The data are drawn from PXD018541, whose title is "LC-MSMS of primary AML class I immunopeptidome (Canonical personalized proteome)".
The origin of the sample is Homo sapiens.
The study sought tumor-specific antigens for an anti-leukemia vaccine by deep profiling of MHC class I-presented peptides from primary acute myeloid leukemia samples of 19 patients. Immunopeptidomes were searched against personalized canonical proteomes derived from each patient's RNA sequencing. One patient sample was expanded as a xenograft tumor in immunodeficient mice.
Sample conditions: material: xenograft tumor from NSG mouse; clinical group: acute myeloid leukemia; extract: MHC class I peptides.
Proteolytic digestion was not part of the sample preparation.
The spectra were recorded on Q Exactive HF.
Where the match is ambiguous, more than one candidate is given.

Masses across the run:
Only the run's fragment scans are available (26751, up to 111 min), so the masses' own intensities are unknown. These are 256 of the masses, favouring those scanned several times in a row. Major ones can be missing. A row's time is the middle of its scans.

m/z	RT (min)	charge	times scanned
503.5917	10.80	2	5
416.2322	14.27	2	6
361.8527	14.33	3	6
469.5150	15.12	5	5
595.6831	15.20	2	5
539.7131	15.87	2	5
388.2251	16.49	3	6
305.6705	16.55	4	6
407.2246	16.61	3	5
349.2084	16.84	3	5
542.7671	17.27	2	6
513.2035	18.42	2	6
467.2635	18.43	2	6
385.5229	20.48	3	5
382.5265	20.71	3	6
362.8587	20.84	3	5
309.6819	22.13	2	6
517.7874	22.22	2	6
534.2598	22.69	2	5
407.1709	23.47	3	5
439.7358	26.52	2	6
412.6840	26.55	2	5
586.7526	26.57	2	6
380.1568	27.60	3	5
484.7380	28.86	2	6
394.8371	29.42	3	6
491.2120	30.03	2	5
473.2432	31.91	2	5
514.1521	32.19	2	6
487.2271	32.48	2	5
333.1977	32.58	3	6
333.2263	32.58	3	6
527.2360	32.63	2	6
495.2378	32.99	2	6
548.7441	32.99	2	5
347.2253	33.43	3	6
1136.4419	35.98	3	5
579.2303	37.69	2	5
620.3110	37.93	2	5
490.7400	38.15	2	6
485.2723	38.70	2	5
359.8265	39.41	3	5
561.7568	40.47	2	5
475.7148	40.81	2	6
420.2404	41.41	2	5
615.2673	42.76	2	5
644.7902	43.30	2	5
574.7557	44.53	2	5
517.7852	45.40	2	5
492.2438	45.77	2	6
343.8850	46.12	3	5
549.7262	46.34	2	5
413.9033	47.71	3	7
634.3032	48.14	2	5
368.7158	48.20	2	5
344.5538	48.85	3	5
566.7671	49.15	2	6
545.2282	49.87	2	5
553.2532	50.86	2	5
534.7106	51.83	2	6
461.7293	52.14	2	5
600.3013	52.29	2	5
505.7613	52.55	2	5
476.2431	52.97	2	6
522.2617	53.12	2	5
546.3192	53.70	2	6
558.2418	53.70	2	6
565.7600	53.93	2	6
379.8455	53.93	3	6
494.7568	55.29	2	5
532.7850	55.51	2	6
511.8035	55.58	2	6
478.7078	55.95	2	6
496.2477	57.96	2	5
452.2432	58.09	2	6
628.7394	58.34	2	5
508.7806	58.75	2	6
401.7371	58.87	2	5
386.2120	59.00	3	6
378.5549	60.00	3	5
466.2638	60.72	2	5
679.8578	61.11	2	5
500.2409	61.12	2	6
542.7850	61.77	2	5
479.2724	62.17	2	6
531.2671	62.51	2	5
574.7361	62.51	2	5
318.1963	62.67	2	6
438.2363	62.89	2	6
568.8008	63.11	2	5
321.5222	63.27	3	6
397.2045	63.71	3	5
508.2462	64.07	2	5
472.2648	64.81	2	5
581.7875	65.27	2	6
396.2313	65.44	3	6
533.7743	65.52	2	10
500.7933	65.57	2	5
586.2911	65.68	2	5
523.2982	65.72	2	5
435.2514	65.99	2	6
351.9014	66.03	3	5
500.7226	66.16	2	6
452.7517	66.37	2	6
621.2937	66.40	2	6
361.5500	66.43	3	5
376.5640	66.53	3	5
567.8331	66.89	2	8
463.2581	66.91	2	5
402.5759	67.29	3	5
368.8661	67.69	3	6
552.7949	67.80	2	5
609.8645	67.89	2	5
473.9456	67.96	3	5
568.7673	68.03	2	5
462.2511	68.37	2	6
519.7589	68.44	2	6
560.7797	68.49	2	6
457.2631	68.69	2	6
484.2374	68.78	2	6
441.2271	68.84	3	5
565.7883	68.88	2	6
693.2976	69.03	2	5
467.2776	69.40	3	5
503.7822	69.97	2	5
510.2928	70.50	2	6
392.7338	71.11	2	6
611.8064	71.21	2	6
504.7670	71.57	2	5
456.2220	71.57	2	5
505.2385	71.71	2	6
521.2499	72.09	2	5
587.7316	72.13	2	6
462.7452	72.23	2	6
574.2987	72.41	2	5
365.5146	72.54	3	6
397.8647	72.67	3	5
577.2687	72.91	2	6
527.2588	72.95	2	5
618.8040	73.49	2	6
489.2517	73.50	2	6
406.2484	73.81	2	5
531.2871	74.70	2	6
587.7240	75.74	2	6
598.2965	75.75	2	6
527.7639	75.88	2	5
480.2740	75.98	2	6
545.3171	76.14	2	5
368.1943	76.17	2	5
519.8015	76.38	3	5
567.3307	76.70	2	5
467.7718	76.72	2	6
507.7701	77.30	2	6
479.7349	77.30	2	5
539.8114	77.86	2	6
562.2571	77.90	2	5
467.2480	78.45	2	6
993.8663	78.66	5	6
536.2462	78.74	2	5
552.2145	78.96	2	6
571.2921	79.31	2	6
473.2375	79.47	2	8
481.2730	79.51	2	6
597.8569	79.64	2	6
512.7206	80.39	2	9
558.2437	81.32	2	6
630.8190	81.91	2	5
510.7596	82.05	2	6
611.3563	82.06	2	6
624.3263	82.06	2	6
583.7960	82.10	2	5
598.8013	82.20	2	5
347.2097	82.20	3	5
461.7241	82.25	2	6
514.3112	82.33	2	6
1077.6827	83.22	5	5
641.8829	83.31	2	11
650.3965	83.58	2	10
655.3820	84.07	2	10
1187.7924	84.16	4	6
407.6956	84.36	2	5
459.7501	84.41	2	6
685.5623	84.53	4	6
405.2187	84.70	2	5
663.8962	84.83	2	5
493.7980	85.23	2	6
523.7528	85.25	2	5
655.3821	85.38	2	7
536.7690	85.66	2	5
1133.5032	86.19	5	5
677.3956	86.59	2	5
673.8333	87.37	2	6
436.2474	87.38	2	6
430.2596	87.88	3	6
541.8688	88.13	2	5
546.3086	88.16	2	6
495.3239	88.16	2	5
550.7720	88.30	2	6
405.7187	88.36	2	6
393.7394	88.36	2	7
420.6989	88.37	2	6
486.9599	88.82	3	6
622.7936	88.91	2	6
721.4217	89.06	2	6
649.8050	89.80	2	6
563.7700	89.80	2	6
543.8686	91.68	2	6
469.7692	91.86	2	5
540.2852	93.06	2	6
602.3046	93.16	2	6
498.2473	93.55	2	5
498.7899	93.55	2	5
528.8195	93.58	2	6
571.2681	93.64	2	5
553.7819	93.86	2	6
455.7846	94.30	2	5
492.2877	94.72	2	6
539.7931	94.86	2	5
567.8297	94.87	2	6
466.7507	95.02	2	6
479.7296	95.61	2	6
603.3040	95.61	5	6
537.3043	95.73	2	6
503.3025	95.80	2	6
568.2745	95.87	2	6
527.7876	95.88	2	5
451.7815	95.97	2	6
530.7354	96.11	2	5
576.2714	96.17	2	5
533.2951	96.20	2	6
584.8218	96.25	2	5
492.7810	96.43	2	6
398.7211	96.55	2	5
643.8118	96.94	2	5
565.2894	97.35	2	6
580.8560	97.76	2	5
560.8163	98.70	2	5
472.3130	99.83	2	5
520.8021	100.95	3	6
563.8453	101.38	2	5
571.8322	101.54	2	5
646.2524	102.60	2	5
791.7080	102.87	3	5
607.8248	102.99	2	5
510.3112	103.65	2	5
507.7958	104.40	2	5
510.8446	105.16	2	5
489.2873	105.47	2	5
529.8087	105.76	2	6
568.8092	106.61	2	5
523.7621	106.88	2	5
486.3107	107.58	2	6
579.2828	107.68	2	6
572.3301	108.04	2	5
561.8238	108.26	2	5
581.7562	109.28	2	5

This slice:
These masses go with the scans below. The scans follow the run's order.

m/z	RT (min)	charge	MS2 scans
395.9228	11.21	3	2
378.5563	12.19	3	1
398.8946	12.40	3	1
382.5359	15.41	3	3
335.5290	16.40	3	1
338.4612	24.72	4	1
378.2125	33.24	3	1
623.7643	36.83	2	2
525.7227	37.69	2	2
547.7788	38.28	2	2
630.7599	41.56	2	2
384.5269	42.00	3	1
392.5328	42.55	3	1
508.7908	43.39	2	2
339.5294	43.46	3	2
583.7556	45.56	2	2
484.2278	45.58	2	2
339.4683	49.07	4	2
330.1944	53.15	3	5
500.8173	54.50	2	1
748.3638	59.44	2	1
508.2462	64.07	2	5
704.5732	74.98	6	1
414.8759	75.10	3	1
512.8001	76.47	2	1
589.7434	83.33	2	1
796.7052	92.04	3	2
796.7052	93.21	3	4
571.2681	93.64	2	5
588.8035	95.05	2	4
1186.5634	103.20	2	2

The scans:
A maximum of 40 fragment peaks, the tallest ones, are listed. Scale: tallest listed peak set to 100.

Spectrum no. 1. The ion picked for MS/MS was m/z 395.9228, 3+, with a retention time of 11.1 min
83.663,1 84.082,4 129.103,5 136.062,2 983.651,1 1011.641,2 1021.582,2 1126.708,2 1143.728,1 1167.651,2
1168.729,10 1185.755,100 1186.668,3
Ion assignments:
| m/z | ion |
|---|---|
| 1011.64 | b8 |
| 983.65 | a8 |
| 1185.76 | precursor |
| 84.08 | immonium K-NH3 |
ID: RRKKEITVR
P(correct): 60%
Also possible: none in contention

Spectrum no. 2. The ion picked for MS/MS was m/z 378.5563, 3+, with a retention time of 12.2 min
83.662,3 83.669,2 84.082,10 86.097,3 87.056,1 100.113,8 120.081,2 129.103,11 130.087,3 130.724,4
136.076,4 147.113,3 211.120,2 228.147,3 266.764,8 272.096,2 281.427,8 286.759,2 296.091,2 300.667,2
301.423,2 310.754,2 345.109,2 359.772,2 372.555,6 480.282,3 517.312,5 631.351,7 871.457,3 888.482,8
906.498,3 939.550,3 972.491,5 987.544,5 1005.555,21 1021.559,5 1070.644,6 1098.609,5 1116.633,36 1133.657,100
Ion assignments:
| m/z | ion |
|---|---|
| 147.11 | y1 +K |
| 517.31 | y4 +DRV |
| 631.35 | y5 +N |
| 906.50 | y7 +FK |
| 228.15 | b2 +AR |
| 888.48 | b7 |
| 987.54 | b8 +V |
| 129.10 | y1-H2O |
| 130.09 | y1-NH3 |
| 211.12 | b2-NH3 |
| 300.67 | b5-NH3++ |
| 871.46 | b7-NH3 |
| 372.56 | precursor-H2O+++ |
| 1133.66 | precursor |
| 84.08 | immonium K-NH3 |
| 87.06 | immonium N |
| 120.08 | immonium F |
ID: ARFKNDRVK
P(correct): 99%
Also possible: none in contention

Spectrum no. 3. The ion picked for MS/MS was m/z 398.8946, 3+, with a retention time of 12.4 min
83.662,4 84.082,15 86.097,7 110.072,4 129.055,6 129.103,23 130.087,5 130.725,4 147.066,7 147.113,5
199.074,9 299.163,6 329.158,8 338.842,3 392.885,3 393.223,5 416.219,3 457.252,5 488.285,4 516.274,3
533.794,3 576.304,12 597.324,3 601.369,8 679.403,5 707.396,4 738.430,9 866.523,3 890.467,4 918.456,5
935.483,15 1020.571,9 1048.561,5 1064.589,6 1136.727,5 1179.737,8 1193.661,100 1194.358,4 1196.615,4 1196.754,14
Ion assignments:
| m/z | ion |
|---|---|
| 147.11 | y1 +K |
| 488.29 | y4 +NNL |
| 601.37 | y5 +I |
| 738.43 | y6 +H |
| 866.52 | y7 +K |
| 329.16 | b3 +GRD |
| 457.25 | b4 +K |
| 707.40 | b6 +HI |
| 935.48 | b8 +NN |
| 1048.56 | b9 +L |
| 129.10 | y1-H2O |
| 130.09 | y1-NH3 |
| 576.30 | b5-H2O |
| 918.46 | b8-NH3 |
| 516.27 | b9-NH3++ |
| 679.40 | a6 |
| 1020.57 | a9 |
| 393.22 | precursor-NH3+++ |
| 84.08 | immonium K-NH3 |
| 86.10 | immonium L/I |
| 110.07 | immonium H |
ID: GRDKHINNLK
P(correct): 99%
Also possible: none in contention

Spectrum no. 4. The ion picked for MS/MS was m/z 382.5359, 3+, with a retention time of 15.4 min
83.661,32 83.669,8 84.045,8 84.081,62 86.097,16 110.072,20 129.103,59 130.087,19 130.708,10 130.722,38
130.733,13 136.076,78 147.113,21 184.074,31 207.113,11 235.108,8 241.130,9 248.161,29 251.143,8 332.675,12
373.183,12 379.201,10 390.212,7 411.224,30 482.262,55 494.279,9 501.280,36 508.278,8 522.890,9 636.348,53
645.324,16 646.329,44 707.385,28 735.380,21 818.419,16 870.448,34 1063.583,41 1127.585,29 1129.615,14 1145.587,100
Ion assignments:
| m/z | ion |
|---|---|
| 147.11 | y1 +K |
| 248.16 | y2 +T |
| 411.22 | y3 +Y |
| 482.26 | y4 +A |
| 645.32 | y5 +Y |
| 373.18 | b3 +TRD |
| 501.28 | b4 +K |
| 251.14 | b4++ |
| 332.68 | b5++ +Y |
| 735.38 | b6 +A |
| 129.10 | y1-H2O |
| 130.09 | y1-NH3 |
| 241.13 | b2-NH3 |
| 646.33 | b5-H2O |
| 707.39 | a6 |
| 84.08 | immonium K-NH3 |
| 136.08 | immonium Y |
ID: TRDKYAYTK
P(correct): 99%
Also possible: none in contention

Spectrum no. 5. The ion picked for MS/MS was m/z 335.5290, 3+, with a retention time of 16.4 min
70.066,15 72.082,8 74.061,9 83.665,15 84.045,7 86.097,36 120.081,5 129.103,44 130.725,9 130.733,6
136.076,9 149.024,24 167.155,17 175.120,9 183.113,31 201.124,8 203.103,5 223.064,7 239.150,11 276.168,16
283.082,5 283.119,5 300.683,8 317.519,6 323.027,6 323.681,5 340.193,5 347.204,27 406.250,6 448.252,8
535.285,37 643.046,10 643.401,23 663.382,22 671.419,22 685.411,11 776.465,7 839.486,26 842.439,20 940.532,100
Ion assignments:
| m/z | ion |
|---|---|
| 175.12 | y1 +R |
| 276.17 | y2 +T |
| 347.20 | y3 +A |
| 448.25 | y4 +T |
| 535.29 | y5 +S |
| 663.38 | y6 +K |
| 776.47 | y7 +I |
| 323.68 | y6-NH3++ |
| 201.12 | a2 |
| 72.08 | immonium V |
| 74.06 | immonium T |
| 84.05 | immonium E-H2O |
| 86.10 | immonium L/I |
ID: EVIKSTATR
P(correct): 99%
Also possible: none in contention

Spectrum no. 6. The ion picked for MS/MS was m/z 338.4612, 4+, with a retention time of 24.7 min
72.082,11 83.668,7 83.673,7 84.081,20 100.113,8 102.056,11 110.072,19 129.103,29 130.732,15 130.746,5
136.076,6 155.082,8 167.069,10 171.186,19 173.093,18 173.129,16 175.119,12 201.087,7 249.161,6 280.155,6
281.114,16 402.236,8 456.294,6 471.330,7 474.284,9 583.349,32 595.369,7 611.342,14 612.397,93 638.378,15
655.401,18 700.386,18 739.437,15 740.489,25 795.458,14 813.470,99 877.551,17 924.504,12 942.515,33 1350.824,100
Ion assignments:
| m/z | ion |
|---|---|
| 175.12 | y1 +R |
| 612.40 | y5 |
| 740.49 | y6 +K |
| 877.55 | y7 +H |
| 474.28 | b4 |
| 611.34 | b5 +H |
| 739.44 | b6 +K |
| 595.37 | y5-NH3 |
| 583.35 | a5 |
| 1350.82 | precursor |
| 72.08 | immonium V |
| 84.08 | immonium K-NH3 |
| 110.07 | immonium H |
ID: VRFAHKPAIRR
P(correct): 90%
Also possible: none in contention

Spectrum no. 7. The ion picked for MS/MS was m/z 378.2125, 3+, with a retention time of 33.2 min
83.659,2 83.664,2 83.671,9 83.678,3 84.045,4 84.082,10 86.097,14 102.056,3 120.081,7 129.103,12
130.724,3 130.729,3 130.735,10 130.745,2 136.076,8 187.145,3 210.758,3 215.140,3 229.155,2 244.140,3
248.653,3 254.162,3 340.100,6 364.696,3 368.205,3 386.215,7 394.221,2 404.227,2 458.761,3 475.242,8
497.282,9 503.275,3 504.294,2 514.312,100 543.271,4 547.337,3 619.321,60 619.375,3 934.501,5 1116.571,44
Ion assignments:
| m/z | ion |
|---|---|
| 514.31 | y4 |
| 244.14 | b2 +SR |
| 504.29 | b4 +FL |
| 619.32 | b5 +D |
| 129.10 | y1-H2O |
| 497.28 | y4-NH3 |
| 254.16 | internal-PR |
| 368.21 | internal-PRN |
| 84.08 | immonium K-NH3 |
| 86.10 | immonium L/I |
| 120.08 | immonium F |
ID: SRFLDPRNK
P(correct): 90%
Also possible: none in contention

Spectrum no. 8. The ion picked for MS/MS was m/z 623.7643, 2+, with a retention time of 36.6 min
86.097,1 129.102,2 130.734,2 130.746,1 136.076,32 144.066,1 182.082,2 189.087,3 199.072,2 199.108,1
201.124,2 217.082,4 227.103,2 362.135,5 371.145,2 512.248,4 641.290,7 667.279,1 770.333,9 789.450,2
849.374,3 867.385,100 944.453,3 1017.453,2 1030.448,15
Ion assignments:
| m/z | ion |
|---|---|
| 182.08 | y1 +Y |
| 512.25 | y4 +SRS |
| 641.29 | y5 +E |
| 770.33 | y6 +E |
| 867.39 | y7 +P |
| 1030.45 | y8 +Y |
| 217.08 | b2 +DT |
| 849.37 | y7-H2O |
| 199.07 | b2-H2O |
| 362.14 | b3-H2O |
| 189.09 | a2 |
| 199.11 | internal-PE-CO |
| 227.10 | internal-PE |
| 136.08 | immonium Y |
ID: DTYPEESRSY
P(correct): 99%
Also possible: none in contention

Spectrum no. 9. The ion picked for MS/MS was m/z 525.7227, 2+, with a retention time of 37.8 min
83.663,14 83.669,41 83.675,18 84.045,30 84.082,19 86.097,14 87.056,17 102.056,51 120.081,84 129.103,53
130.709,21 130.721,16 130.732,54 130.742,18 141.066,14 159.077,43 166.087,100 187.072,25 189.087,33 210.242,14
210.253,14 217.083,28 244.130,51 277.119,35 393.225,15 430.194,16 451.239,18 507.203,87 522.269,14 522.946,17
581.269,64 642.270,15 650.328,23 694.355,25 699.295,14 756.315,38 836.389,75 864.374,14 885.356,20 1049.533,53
Ion assignments:
| m/z | ion |
|---|---|
| 166.09 | y1 +F |
| 864.37 | y7 |
| 187.07 | b2 +GE |
| 430.19 | b4 +KD |
| 642.27 | b6 +PD |
| 756.32 | b7 +N |
| 885.36 | b8 +E |
| 277.12 | y2-H2O |
| 159.08 | a2 |
| 84.05 | immonium E-H2O |
| 84.08 | immonium K-NH3 |
| 87.06 | immonium N |
| 102.06 | immonium E |
| 120.08 | immonium F |
ID: GEKDPDNEF
P(correct): 99%
Also possible: none in contention

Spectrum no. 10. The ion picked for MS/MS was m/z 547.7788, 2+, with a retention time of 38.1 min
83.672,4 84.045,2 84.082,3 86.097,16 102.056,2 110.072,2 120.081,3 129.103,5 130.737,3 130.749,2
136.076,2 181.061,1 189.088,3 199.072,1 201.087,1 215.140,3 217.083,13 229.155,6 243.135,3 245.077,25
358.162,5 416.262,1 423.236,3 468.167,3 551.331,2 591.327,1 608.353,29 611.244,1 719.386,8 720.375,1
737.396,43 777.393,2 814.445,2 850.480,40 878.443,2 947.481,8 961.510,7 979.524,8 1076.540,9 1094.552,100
Ion assignments:
| m/z | ion |
|---|---|
| 423.24 | y3 +RTF |
| 551.33 | y4 +K |
| 608.35 | y5 +G |
| 737.40 | y6 +E |
| 850.48 | y7 +I |
| 979.52 | y8 +E |
| 245.08 | b2 +DE |
| 358.16 | b3 +I |
| 591.33 | y5-NH3 |
| 719.39 | y6-H2O |
| 720.38 | y6-NH3 |
| 961.51 | y8-H2O |
| 217.08 | a2 |
| 1094.55 | precursor |
| 215.14 | internal-EI-CO |
| 243.14 | internal-EI |
| 84.05 | immonium E-H2O |
| 84.08 | immonium K-NH3 |
| 86.10 | immonium L/I |
| 102.06 | immonium E |
| 120.08 | immonium F |
ID: DEIEGKRTF
P(correct): 99%
Also possible: none in contention

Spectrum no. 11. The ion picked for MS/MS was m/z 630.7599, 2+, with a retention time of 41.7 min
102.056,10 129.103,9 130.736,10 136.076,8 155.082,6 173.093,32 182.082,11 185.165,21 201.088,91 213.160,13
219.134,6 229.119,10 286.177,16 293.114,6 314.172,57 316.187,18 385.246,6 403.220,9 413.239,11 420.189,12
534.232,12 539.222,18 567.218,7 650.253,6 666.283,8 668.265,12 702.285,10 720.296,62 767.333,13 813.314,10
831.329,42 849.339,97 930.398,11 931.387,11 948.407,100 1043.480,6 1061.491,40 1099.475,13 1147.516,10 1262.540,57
Ion assignments: nothing assigned
ID: unknown
Some peaks fit a peptide that may have been co-isolated: AEIVEGENHTY (2+, m/z 631.29): y1 182.08, b2 201.09, b3 314.17, b4 413.24, y3 420.19, y4 534.23, y6 720.30, y7 849.34, y8 948.41, y9 1061.49

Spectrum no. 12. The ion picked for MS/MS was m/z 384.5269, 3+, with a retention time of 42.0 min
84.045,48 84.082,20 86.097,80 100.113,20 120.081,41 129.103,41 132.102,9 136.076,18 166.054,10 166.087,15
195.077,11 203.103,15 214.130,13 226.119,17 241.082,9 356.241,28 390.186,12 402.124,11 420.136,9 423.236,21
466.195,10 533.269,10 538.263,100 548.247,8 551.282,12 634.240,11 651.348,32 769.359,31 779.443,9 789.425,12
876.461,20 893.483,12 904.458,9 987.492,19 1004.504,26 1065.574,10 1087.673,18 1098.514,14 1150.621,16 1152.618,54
Ion assignments:
| m/z | ion |
|---|---|
| 166.09 | y1 +F |
| 423.24 | y3 +RT |
| 538.26 | y4 +D |
| 651.35 | y5 +I |
| 779.44 | y6 +K |
| 893.48 | y7 +N |
| 876.46 | y7-NH3 |
| 241.08 | b2-H2O |
| 84.05 | immonium E-H2O |
| 84.08 | immonium K-NH3 |
| 86.10 | immonium L/I |
| 120.08 | immonium F |
ID: EENKIDRTF
P(correct): 99%
Also possible: none in contention

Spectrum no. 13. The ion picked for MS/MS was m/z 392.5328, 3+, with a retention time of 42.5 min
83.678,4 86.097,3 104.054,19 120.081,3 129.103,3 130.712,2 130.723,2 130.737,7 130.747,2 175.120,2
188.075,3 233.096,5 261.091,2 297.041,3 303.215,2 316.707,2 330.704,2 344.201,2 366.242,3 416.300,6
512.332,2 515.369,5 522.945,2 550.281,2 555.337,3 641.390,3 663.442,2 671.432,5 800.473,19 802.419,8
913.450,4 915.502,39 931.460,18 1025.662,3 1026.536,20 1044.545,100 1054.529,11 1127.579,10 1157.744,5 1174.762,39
Ion assignments:
| m/z | ion |
|---|---|
| 175.12 | y1 +R |
| 344.20 | y5++ |
| 800.47 | y6 +I |
| 915.50 | y7 +D |
| 1044.55 | y8 +E |
| 261.09 | b2 +ME |
| 1026.54 | y8-H2O |
| 233.10 | a2 |
| 86.10 | immonium L/I |
| 104.05 | immonium M |
ID: MEDIERQVR
P(correct): 95%
Also possible: none in contention

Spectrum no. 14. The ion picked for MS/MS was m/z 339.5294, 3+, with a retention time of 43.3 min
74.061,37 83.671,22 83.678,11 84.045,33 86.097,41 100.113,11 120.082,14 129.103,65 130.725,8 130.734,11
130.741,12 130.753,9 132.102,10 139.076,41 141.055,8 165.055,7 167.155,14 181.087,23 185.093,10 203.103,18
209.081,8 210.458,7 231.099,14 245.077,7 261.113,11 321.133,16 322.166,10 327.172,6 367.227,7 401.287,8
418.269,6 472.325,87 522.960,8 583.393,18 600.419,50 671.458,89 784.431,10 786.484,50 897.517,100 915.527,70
Ion assignments:
| m/z | ion |
|---|---|
| 132.10 | y1 +L |
| 401.29 | y3 +RL |
| 472.33 | y4 +A |
| 600.42 | y5 +K |
| 671.46 | y6 +A |
| 786.48 | y7 +D |
| 915.53 | y8 +E |
| 231.10 | b2 +TE |
| 583.39 | y5-NH3 |
| 897.52 | y8-H2O |
| 74.06 | a1 |
| 203.10 | a2 |
| 245.08 | internal-ED |
| 84.05 | immonium E-H2O |
| 86.10 | immonium L/I |
ID: TEDAKARLL
P(correct): 90%
Also possible: TEDAKRLIA (5%)

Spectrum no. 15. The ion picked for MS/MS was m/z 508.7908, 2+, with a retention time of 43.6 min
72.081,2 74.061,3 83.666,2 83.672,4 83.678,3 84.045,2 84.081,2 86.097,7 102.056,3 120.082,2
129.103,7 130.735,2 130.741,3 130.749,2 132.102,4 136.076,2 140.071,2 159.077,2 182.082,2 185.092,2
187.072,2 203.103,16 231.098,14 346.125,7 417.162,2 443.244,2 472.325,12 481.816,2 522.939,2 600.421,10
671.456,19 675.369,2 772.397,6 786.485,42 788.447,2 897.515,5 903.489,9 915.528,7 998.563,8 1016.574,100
Same neutral mass as scan 14, in a different charge state and at about the same time. Recurring here: scan 14's b2, y1, y4, y5, y6, y7 and y8.
Ion assignments:
| m/z | ion |
|---|---|
| 132.10 | y1 +L |
| 472.33 | y4 +ARL |
| 600.42 | y5 +K |
| 671.46 | y6 +A |
| 786.49 | y7 +D |
| 915.53 | y8 +E |
| 231.10 | b2 +TE |
| 346.13 | b3 +D |
| 417.16 | b4 +A |
| 772.40 | b7 +KAR |
| 443.24 | b8++ +L |
| 897.52 | y8-H2O |
| 74.06 | a1 |
| 203.10 | a2 |
| 1016.57 | precursor |
| 159.08 | internal-DA-CO |
| 187.07 | internal-DA |
| 84.05 | immonium E-H2O |
| 84.08 | immonium K-NH3 |
| 86.10 | immonium L/I |
| 102.06 | immonium E |
ID: TEDAKARLL
P(correct): 99%
Also possible: none in contention

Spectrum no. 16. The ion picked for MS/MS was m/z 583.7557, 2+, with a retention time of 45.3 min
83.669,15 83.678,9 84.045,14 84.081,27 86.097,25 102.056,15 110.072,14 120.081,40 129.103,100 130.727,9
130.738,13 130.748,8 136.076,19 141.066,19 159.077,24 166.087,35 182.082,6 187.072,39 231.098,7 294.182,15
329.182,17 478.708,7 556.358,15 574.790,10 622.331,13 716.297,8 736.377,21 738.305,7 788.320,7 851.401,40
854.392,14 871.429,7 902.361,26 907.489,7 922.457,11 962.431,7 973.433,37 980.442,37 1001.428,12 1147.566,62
Ion assignments:
| m/z | ion |
|---|---|
| 166.09 | y1 +F |
| 622.33 | y5 |
| 736.38 | y6 +N |
| 851.40 | y7 +D |
| 980.44 | y8 +E |
| 187.07 | b2 +GE |
| 788.32 | b7 |
| 902.36 | b8 +N |
| 1001.43 | b9 +V |
| 962.43 | y8-H2O |
| 159.08 | a2 |
| 973.43 | a9 |
| 84.05 | immonium E-H2O |
| 102.06 | immonium E |
| 120.08 | immonium F |
ID: GEEDNSRNVF
P(correct): 99%
Also possible: none in contention

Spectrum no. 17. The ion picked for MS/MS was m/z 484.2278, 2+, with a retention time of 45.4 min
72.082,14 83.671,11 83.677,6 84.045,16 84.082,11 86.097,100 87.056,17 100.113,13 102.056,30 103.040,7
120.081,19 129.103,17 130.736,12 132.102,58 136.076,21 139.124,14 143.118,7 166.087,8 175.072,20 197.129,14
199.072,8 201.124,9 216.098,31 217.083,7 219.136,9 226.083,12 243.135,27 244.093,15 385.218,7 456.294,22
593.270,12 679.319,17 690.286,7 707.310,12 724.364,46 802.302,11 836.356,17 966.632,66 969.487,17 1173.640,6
Ion assignments:
| m/z | ion |
|---|---|
| 132.10 | y1 +I |
| 724.36 | y6 |
| 244.09 | b2 +NE |
| 707.31 | b6 |
| 836.36 | b7 +E |
| 243.14 | y2-H2O |
| 226.08 | b2-H2O |
| 690.29 | b6-NH3 |
| 87.06 | a1 |
| 216.10 | a2 |
| 679.32 | a6 |
| 199.07 | internal-ES-H2O |
| 217.08 | internal-ES |
| 84.05 | immonium E-H2O |
| 86.10 | immonium L/I |
| 102.06 | immonium E |
| 136.08 | immonium Y |
ID: NESRGYEI
P(correct): 90%
Also possible: none in contention

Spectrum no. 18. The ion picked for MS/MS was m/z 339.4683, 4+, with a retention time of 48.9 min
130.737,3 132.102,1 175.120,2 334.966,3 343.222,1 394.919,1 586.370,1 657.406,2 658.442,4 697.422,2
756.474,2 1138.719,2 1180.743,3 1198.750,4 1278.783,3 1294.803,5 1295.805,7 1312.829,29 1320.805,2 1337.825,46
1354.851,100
Ion assignments:
| m/z | ion |
|---|---|
| 175.12 | y1 +R |
| 658.44 | y5 |
| 1198.75 | y9 |
| 697.42 | b5 |
| 1180.74 | b9 |
| 334.97 | precursor-H2O++++ |
| 1354.85 | precursor |
ID: RRLRDLLTRR
P(correct): 90%
Also possible: none in contention

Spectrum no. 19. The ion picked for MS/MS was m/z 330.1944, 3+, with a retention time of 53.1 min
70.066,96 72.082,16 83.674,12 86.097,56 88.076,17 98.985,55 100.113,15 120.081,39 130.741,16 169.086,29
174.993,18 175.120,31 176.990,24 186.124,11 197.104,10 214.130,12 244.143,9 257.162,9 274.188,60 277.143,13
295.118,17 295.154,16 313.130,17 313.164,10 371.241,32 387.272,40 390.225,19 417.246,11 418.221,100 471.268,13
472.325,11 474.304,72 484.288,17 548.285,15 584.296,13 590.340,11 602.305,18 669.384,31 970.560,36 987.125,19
Ion assignments:
| m/z | ion |
|---|---|
| 175.12 | y1 +R |
| 274.19 | y2 +V |
| 387.27 | y3 +L |
| 474.30 | y4 +S |
| 214.13 | b2 +GR |
| 418.22 | b4 +FG |
| 602.31 | b6 +PS |
| 257.16 | y2-NH3 |
| 197.10 | b2-NH3 |
| 584.30 | b6-H2O |
| 390.23 | a4 |
| 70.07 | immonium P |
| 72.08 | immonium V |
| 86.10 | immonium L/I |
| 120.08 | immonium F |
ID: GRFGPSLVR
P(correct): 99%
Also possible: none in contention

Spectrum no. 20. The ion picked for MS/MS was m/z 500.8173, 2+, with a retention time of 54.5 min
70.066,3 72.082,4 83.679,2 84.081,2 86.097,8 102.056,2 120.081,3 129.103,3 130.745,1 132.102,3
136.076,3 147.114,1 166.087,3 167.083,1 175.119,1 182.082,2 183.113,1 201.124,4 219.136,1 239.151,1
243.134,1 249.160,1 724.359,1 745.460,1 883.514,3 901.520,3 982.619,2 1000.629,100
Ion assignments:
| m/z | ion |
|---|---|
| 175.12 | y1 +R |
| 745.46 | y7 |
| 239.15 | b2-NH3 |
| 1000.63 | precursor |
| 72.08 | immonium V |
| 86.10 | immonium L/I |
ID: VRVSIAISR
P(correct): 90%
Also possible: none in contention

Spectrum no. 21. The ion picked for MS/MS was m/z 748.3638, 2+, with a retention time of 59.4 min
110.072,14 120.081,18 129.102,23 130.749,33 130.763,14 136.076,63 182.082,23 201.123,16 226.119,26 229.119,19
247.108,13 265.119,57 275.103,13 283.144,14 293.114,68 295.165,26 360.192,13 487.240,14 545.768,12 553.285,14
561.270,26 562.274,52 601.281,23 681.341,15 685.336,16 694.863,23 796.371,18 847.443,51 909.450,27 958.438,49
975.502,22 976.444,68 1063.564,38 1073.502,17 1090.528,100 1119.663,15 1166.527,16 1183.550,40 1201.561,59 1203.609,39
Ion assignments:
| m/z | ion |
|---|---|
| 182.08 | y1 +Y |
| 295.17 | y2 +L |
| 847.44 | y7 |
| 975.50 | y8 +Q |
| 1090.53 | y9 +D |
| 545.77 | y9++ |
| 1203.61 | y10 +I |
| 293.11 | b2 +EY |
| 976.44 | b8 |
| 1073.50 | b9 +P |
| 1201.56 | b10 +Q |
| 601.28 | b10++ |
| 275.10 | b2-H2O |
| 958.44 | b8-H2O |
| 1183.55 | b10-H2O |
| 265.12 | a2 |
| 201.12 | internal-ID-CO |
| 226.12 | internal-PQ |
| 229.12 | internal-ID |
| 136.08 | immonium Y |
ID: EYIDQGRNPQLY
P(correct): 99%
Also possible: none in contention

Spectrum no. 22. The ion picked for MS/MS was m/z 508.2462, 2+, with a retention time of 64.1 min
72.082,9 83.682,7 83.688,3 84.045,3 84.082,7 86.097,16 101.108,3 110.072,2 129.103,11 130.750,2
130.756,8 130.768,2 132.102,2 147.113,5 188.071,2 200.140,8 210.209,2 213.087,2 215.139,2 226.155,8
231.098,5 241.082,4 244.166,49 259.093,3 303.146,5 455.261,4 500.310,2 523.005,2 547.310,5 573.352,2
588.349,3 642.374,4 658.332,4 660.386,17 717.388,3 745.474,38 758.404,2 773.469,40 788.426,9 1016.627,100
Ion assignments: nothing assigned
ID: no peptide assigned

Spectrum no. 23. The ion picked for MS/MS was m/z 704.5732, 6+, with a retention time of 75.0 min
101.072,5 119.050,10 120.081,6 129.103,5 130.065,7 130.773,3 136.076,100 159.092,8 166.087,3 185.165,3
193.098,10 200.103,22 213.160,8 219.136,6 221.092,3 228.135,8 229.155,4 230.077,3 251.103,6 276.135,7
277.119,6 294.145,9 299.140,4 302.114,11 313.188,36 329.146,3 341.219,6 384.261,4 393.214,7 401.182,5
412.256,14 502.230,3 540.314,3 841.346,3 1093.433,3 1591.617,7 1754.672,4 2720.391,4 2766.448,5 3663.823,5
Ion assignments: nothing assigned
ID: not identified

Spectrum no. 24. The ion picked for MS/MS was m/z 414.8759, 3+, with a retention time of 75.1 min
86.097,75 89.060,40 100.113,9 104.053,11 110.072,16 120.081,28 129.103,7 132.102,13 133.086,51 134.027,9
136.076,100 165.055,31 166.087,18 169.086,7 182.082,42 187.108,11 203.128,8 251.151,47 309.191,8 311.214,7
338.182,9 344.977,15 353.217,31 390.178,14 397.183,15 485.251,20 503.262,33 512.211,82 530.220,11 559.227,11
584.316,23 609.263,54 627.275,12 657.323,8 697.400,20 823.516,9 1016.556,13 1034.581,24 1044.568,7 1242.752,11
Ion assignments:
| m/z | ion |
|---|---|
| 166.09 | y1 +F |
| 390.18 | y3 +HS |
| 503.26 | y4 +L |
| 530.22 | b4 |
| 627.28 | b5 +P |
| 485.25 | y4-H2O |
| 397.18 | b3-H2O |
| 512.21 | b4-H2O |
| 609.26 | b5-H2O |
| 338.18 | internal-LHS |
| 86.10 | immonium L/I |
| 110.07 | immonium H |
| 120.08 | immonium F |
ID: EERDPLLHSF
P(correct): 99%
Also possible: none in contention

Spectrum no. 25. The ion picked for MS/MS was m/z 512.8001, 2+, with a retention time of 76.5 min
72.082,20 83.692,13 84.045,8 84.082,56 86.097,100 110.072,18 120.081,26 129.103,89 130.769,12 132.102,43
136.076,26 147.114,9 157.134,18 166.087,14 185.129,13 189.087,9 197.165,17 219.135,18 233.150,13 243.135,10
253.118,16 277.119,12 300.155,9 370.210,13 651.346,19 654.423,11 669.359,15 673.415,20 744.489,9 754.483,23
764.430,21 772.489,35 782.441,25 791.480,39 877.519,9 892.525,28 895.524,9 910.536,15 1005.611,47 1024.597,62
Ion assignments:
| m/z | ion |
|---|---|
| 166.09 | y1 +F |
| 253.12 | y2 +S |
| 877.52 | y8 |
| 673.42 | b6 |
| 772.49 | b7 +V |
| 744.49 | a7 |
| 1024.60 | precursor |
| 72.08 | immonium V |
| 84.08 | immonium K-NH3 |
| 86.10 | immonium L/I |
| 120.08 | immonium F |
ID: FRAGLKVSF
P(correct): 70%
Also possible: AFRVAKVSF (25%)
Likely co-fragmented peptide: KLLGELHTL (2+, m/z 512.31): y1 132.10, y2 233.15, y3 370.21, b6 654.42, y6 669.36, y7 782.44, b7 791.48, b8 892.53, y8 895.52

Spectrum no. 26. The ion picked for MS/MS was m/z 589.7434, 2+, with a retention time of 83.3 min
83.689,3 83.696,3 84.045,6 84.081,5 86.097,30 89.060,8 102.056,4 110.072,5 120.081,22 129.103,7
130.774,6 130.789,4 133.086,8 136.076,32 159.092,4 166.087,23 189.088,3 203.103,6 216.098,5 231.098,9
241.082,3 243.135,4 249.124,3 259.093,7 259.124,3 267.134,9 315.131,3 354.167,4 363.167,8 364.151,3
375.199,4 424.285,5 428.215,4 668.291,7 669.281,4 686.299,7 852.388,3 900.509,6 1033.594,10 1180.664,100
Ion assignments:
| m/z | ion |
|---|---|
| 166.09 | y1 +F |
| 231.10 | b2 +TE |
| 203.10 | a2 |
| 84.05 | immonium E-H2O |
| 102.06 | immonium E |
| 110.07 | immonium H |
| 120.08 | immonium F |
| 136.08 | immonium Y |
ID: TEYGFYHDF
P(correct): 85%
Also possible: none in contention

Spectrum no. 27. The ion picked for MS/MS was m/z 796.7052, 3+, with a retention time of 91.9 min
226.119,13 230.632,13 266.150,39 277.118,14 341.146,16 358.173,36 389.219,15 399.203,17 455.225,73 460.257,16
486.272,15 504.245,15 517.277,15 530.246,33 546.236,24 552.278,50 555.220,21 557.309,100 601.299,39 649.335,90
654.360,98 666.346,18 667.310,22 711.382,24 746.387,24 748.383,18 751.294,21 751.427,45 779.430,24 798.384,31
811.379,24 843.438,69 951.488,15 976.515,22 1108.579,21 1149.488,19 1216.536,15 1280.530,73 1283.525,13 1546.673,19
Ion assignments:
| m/z | ion |
|---|---|
| 358.17 | y3 +PQN |
| 455.23 | y4 +P |
| 552.28 | y5 +P |
| 649.34 | y6 +P |
| 746.39 | y7 +P |
| 843.44 | y8 +P |
| 1108.58 | y11 +PPA |
| 751.29 | b8 |
| 1149.49 | b12 |
| 1280.53 | b13 +M |
| 341.15 | y3-NH3 |
| 1216.54 | b13-CH4SO |
| 266.15 | internal-PPA |
| 389.22 | internal-PPPP |
| 399.20 | internal-PPFG |
| 460.26 | internal-PPAPP |
| 486.27 | internal-PPPPP |
| 517.28 | internal-PPPPQ |
| 530.25 | internal-PPFGM |
| 557.31 | internal-PPAPPP |
ID: MGM[Oxidation]GVAGMPPFGMPPAPPPPPPQN
P(correct): 40%
Also possible: MGMGVAGM[Oxidation]PPFGMPPAPPPPPPQN (40%); M[Oxidation]GMGVAGMPPFGMPPAPPPPPPQN (10%)

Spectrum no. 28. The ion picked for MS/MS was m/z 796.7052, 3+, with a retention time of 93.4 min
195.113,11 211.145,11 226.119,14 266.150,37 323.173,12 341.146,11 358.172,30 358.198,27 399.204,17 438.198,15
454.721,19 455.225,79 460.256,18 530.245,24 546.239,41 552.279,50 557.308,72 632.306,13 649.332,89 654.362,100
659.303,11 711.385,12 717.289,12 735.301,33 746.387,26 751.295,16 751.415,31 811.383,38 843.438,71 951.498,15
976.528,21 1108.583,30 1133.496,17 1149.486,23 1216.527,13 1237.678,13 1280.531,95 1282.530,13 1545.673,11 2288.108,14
Ion assignments:
| m/z | ion |
|---|---|
| 358.17 | y3 +PQN |
| 455.23 | y4 +P |
| 552.28 | y5 +P |
| 649.33 | y6 +P |
| 746.39 | y7 +P |
| 843.44 | y8 +P |
| 1108.58 | y11 +PPA |
| 735.30 | b8 |
| 1133.50 | b12 |
| 1280.53 | b13 +M[Oxidation] |
| 1545.67 | b16 +PPA |
| 341.15 | y3-NH3 |
| 438.20 | y4-NH3 |
| 632.31 | y6-NH3 |
| 717.29 | b8-H2O |
| 1216.53 | b13-CH4SO |
| 195.11 | internal-PP |
| 226.12 | internal-PQ |
| 266.15 | internal-PPA |
| 323.17 | internal-PPQ |
| 399.20 | internal-PPFG |
| 460.26 | internal-PPAPP |
| 546.24 | internal-PPFGM[Oxidation] |
| 557.31 | internal-PPAPPP |
ID: MGMGVAGMPPFGM[Oxidation]PPAPPPPPPQN
P(correct): 80%
Also possible: none in contention

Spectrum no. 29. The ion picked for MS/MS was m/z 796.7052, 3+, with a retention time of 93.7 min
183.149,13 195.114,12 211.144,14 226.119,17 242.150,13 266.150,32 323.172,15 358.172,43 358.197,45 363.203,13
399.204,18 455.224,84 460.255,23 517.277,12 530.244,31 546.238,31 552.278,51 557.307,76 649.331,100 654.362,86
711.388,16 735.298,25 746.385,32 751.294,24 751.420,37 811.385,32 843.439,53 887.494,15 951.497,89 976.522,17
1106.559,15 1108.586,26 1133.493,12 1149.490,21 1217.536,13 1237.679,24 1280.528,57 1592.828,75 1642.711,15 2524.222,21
Ion assignments:
| m/z | ion |
|---|---|
| 358.17 | y3 +PQN |
| 455.22 | y4 +P |
| 552.28 | y5 +P |
| 649.33 | y6 +P |
| 746.39 | y7 +P |
| 843.44 | y8 +P |
| 1108.59 | y11 +PPA |
| 751.29 | b8 |
| 1149.49 | b12 |
| 1280.53 | b13 +M |
| 1642.71 | b17 |
| 266.15 | internal-PPA |
| 323.17 | internal-PPQ |
| 363.20 | internal-PPAP |
| 399.20 | internal-PPFG |
| 460.26 | internal-PPAPP |
| 517.28 | internal-PPPPQ |
| 530.24 | internal-PPFGM |
| 557.31 | internal-PPAPPP |
ID: MGM[Oxidation]GVAGMPPFGMPPAPPPPPPQN
P(correct): 30%
Also possible: MGMGVAGM[Oxidation]PPFGMPPAPPPPPPQN (30%); MGMGVAGMPPFGM[Oxidation]PPAPPPPPPQN (20%); M[Oxidation]GMGVAGMPPFGMPPAPPPPPPQN (5%)

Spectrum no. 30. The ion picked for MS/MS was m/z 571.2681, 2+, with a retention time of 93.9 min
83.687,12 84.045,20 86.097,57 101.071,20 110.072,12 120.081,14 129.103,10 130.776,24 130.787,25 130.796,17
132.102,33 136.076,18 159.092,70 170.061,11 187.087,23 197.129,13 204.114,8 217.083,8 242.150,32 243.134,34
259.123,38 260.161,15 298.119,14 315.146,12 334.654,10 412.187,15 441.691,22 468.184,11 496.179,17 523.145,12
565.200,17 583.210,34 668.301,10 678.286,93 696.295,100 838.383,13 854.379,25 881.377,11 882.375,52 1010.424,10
Ion assignments:
| m/z | ion |
|---|---|
| 132.10 | y1 +L |
| 260.16 | y2 +Q |
| 496.18 | b4 |
| 583.21 | b5 +S |
| 696.30 | b6 +I |
| 882.38 | b7 +W |
| 441.69 | b7++ |
| 242.15 | y2-H2O |
| 243.13 | y2-NH3 |
| 565.20 | b5-H2O |
| 678.29 | b6-H2O |
| 217.08 | a2 |
| 468.18 | a4 |
| 668.30 | a6 |
| 854.38 | a7 |
| 315.15 | internal-WQ |
| 84.05 | immonium E-H2O |
| 86.10 | immonium L/I |
| 101.07 | immonium Q |
| 110.07 | immonium H |
| 159.09 | immonium W |
ID: DENHSIWQL
P(correct): 99%
Also possible: none in contention

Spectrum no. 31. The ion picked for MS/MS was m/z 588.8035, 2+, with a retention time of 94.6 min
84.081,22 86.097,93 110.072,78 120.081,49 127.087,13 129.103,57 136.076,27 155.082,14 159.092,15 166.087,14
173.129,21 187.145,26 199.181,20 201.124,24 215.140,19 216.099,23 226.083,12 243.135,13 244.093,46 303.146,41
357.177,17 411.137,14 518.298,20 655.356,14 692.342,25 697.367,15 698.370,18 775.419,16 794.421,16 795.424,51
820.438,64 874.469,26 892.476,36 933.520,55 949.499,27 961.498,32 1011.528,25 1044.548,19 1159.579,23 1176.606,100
Ion assignments: nothing assigned
ID: unidentified

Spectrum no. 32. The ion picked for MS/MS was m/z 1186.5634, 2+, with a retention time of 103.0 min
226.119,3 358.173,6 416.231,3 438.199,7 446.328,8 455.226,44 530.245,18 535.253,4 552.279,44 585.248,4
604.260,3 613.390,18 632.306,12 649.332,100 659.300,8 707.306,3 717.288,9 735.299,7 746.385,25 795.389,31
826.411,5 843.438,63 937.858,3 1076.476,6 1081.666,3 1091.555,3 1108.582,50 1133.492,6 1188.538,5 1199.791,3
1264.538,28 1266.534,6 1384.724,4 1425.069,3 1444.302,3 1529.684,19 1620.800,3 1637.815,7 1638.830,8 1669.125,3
Ion assignments:
| m/z | ion |
|---|---|
| 358.17 | y3 +PQN |
| 455.23 | y4 +P |
| 552.28 | y5 +P |
| 649.33 | y6 +P |
| 746.39 | y7 +P |
| 843.44 | y8 +P |
| 1108.58 | y11 +PPA |
| 1637.82 | y16 |
| 604.26 | b7 |
| 735.30 | b8 +M |
| 1076.48 | b11 +PPF |
| 1133.49 | b12 +G |
| 1264.54 | b13 +M |
| 1529.68 | b16 +PPA |
| 438.20 | y4-NH3 |
| 535.25 | y5-NH3 |
| 632.31 | y6-NH3 |
| 826.41 | y8-NH3 |
| 1091.56 | y11-NH3 |
| 1620.80 | y16-NH3 |
| 717.29 | b8-H2O |
| 707.31 | a8 |
| 226.12 | internal-PQ |
| 530.25 | internal-PPFGM |
| 1638.83 | y16 M+1 |
ID: MGMGVAGMPPFGMPPAPPPPPPQN
P(correct): 90%
Also possible: none in contention

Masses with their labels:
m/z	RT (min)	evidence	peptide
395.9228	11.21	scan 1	RRKKEITVR (uncertain)
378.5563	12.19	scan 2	ARFKNDRVK
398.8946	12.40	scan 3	GRDKHINNLK
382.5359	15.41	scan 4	TRDKYAYTK
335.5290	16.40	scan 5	EVIKSTATR
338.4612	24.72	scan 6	VRFAHKPAIRR
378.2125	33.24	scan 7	SRFLDPRNK
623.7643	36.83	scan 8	DTYPEESRSY
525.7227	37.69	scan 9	GEKDPDNEF
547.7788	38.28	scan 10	DEIEGKRTF
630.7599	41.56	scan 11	unlabelled
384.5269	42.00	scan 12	EENKIDRTF
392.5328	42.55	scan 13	MEDIERQVR
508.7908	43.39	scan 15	TEDAKARLL
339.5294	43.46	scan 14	TEDAKARLL
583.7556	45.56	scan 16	GEEDNSRNVF
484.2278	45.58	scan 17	NESRGYEI
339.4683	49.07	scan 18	RRLRDLLTRR
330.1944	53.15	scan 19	GRFGPSLVR
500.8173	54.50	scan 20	VRVSIAISR
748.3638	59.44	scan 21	EYIDQGRNPQLY
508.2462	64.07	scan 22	unlabelled
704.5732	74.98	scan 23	unlabelled
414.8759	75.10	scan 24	EERDPLLHSF
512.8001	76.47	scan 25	FRAGLKVSF (uncertain)
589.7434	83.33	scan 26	TEYGFYHDF
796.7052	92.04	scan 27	MGM[Oxidation]GVAGMPPFGMPPAPPPPPPQN (site uncertain)
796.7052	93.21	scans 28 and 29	MGMGVAGMPPFGM[Oxidation]PPAPPPPPPQN (uncertain)
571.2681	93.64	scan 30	DENHSIWQL
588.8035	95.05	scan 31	unlabelled
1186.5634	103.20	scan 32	MGMGVAGMPPFGMPPAPPPPPPQN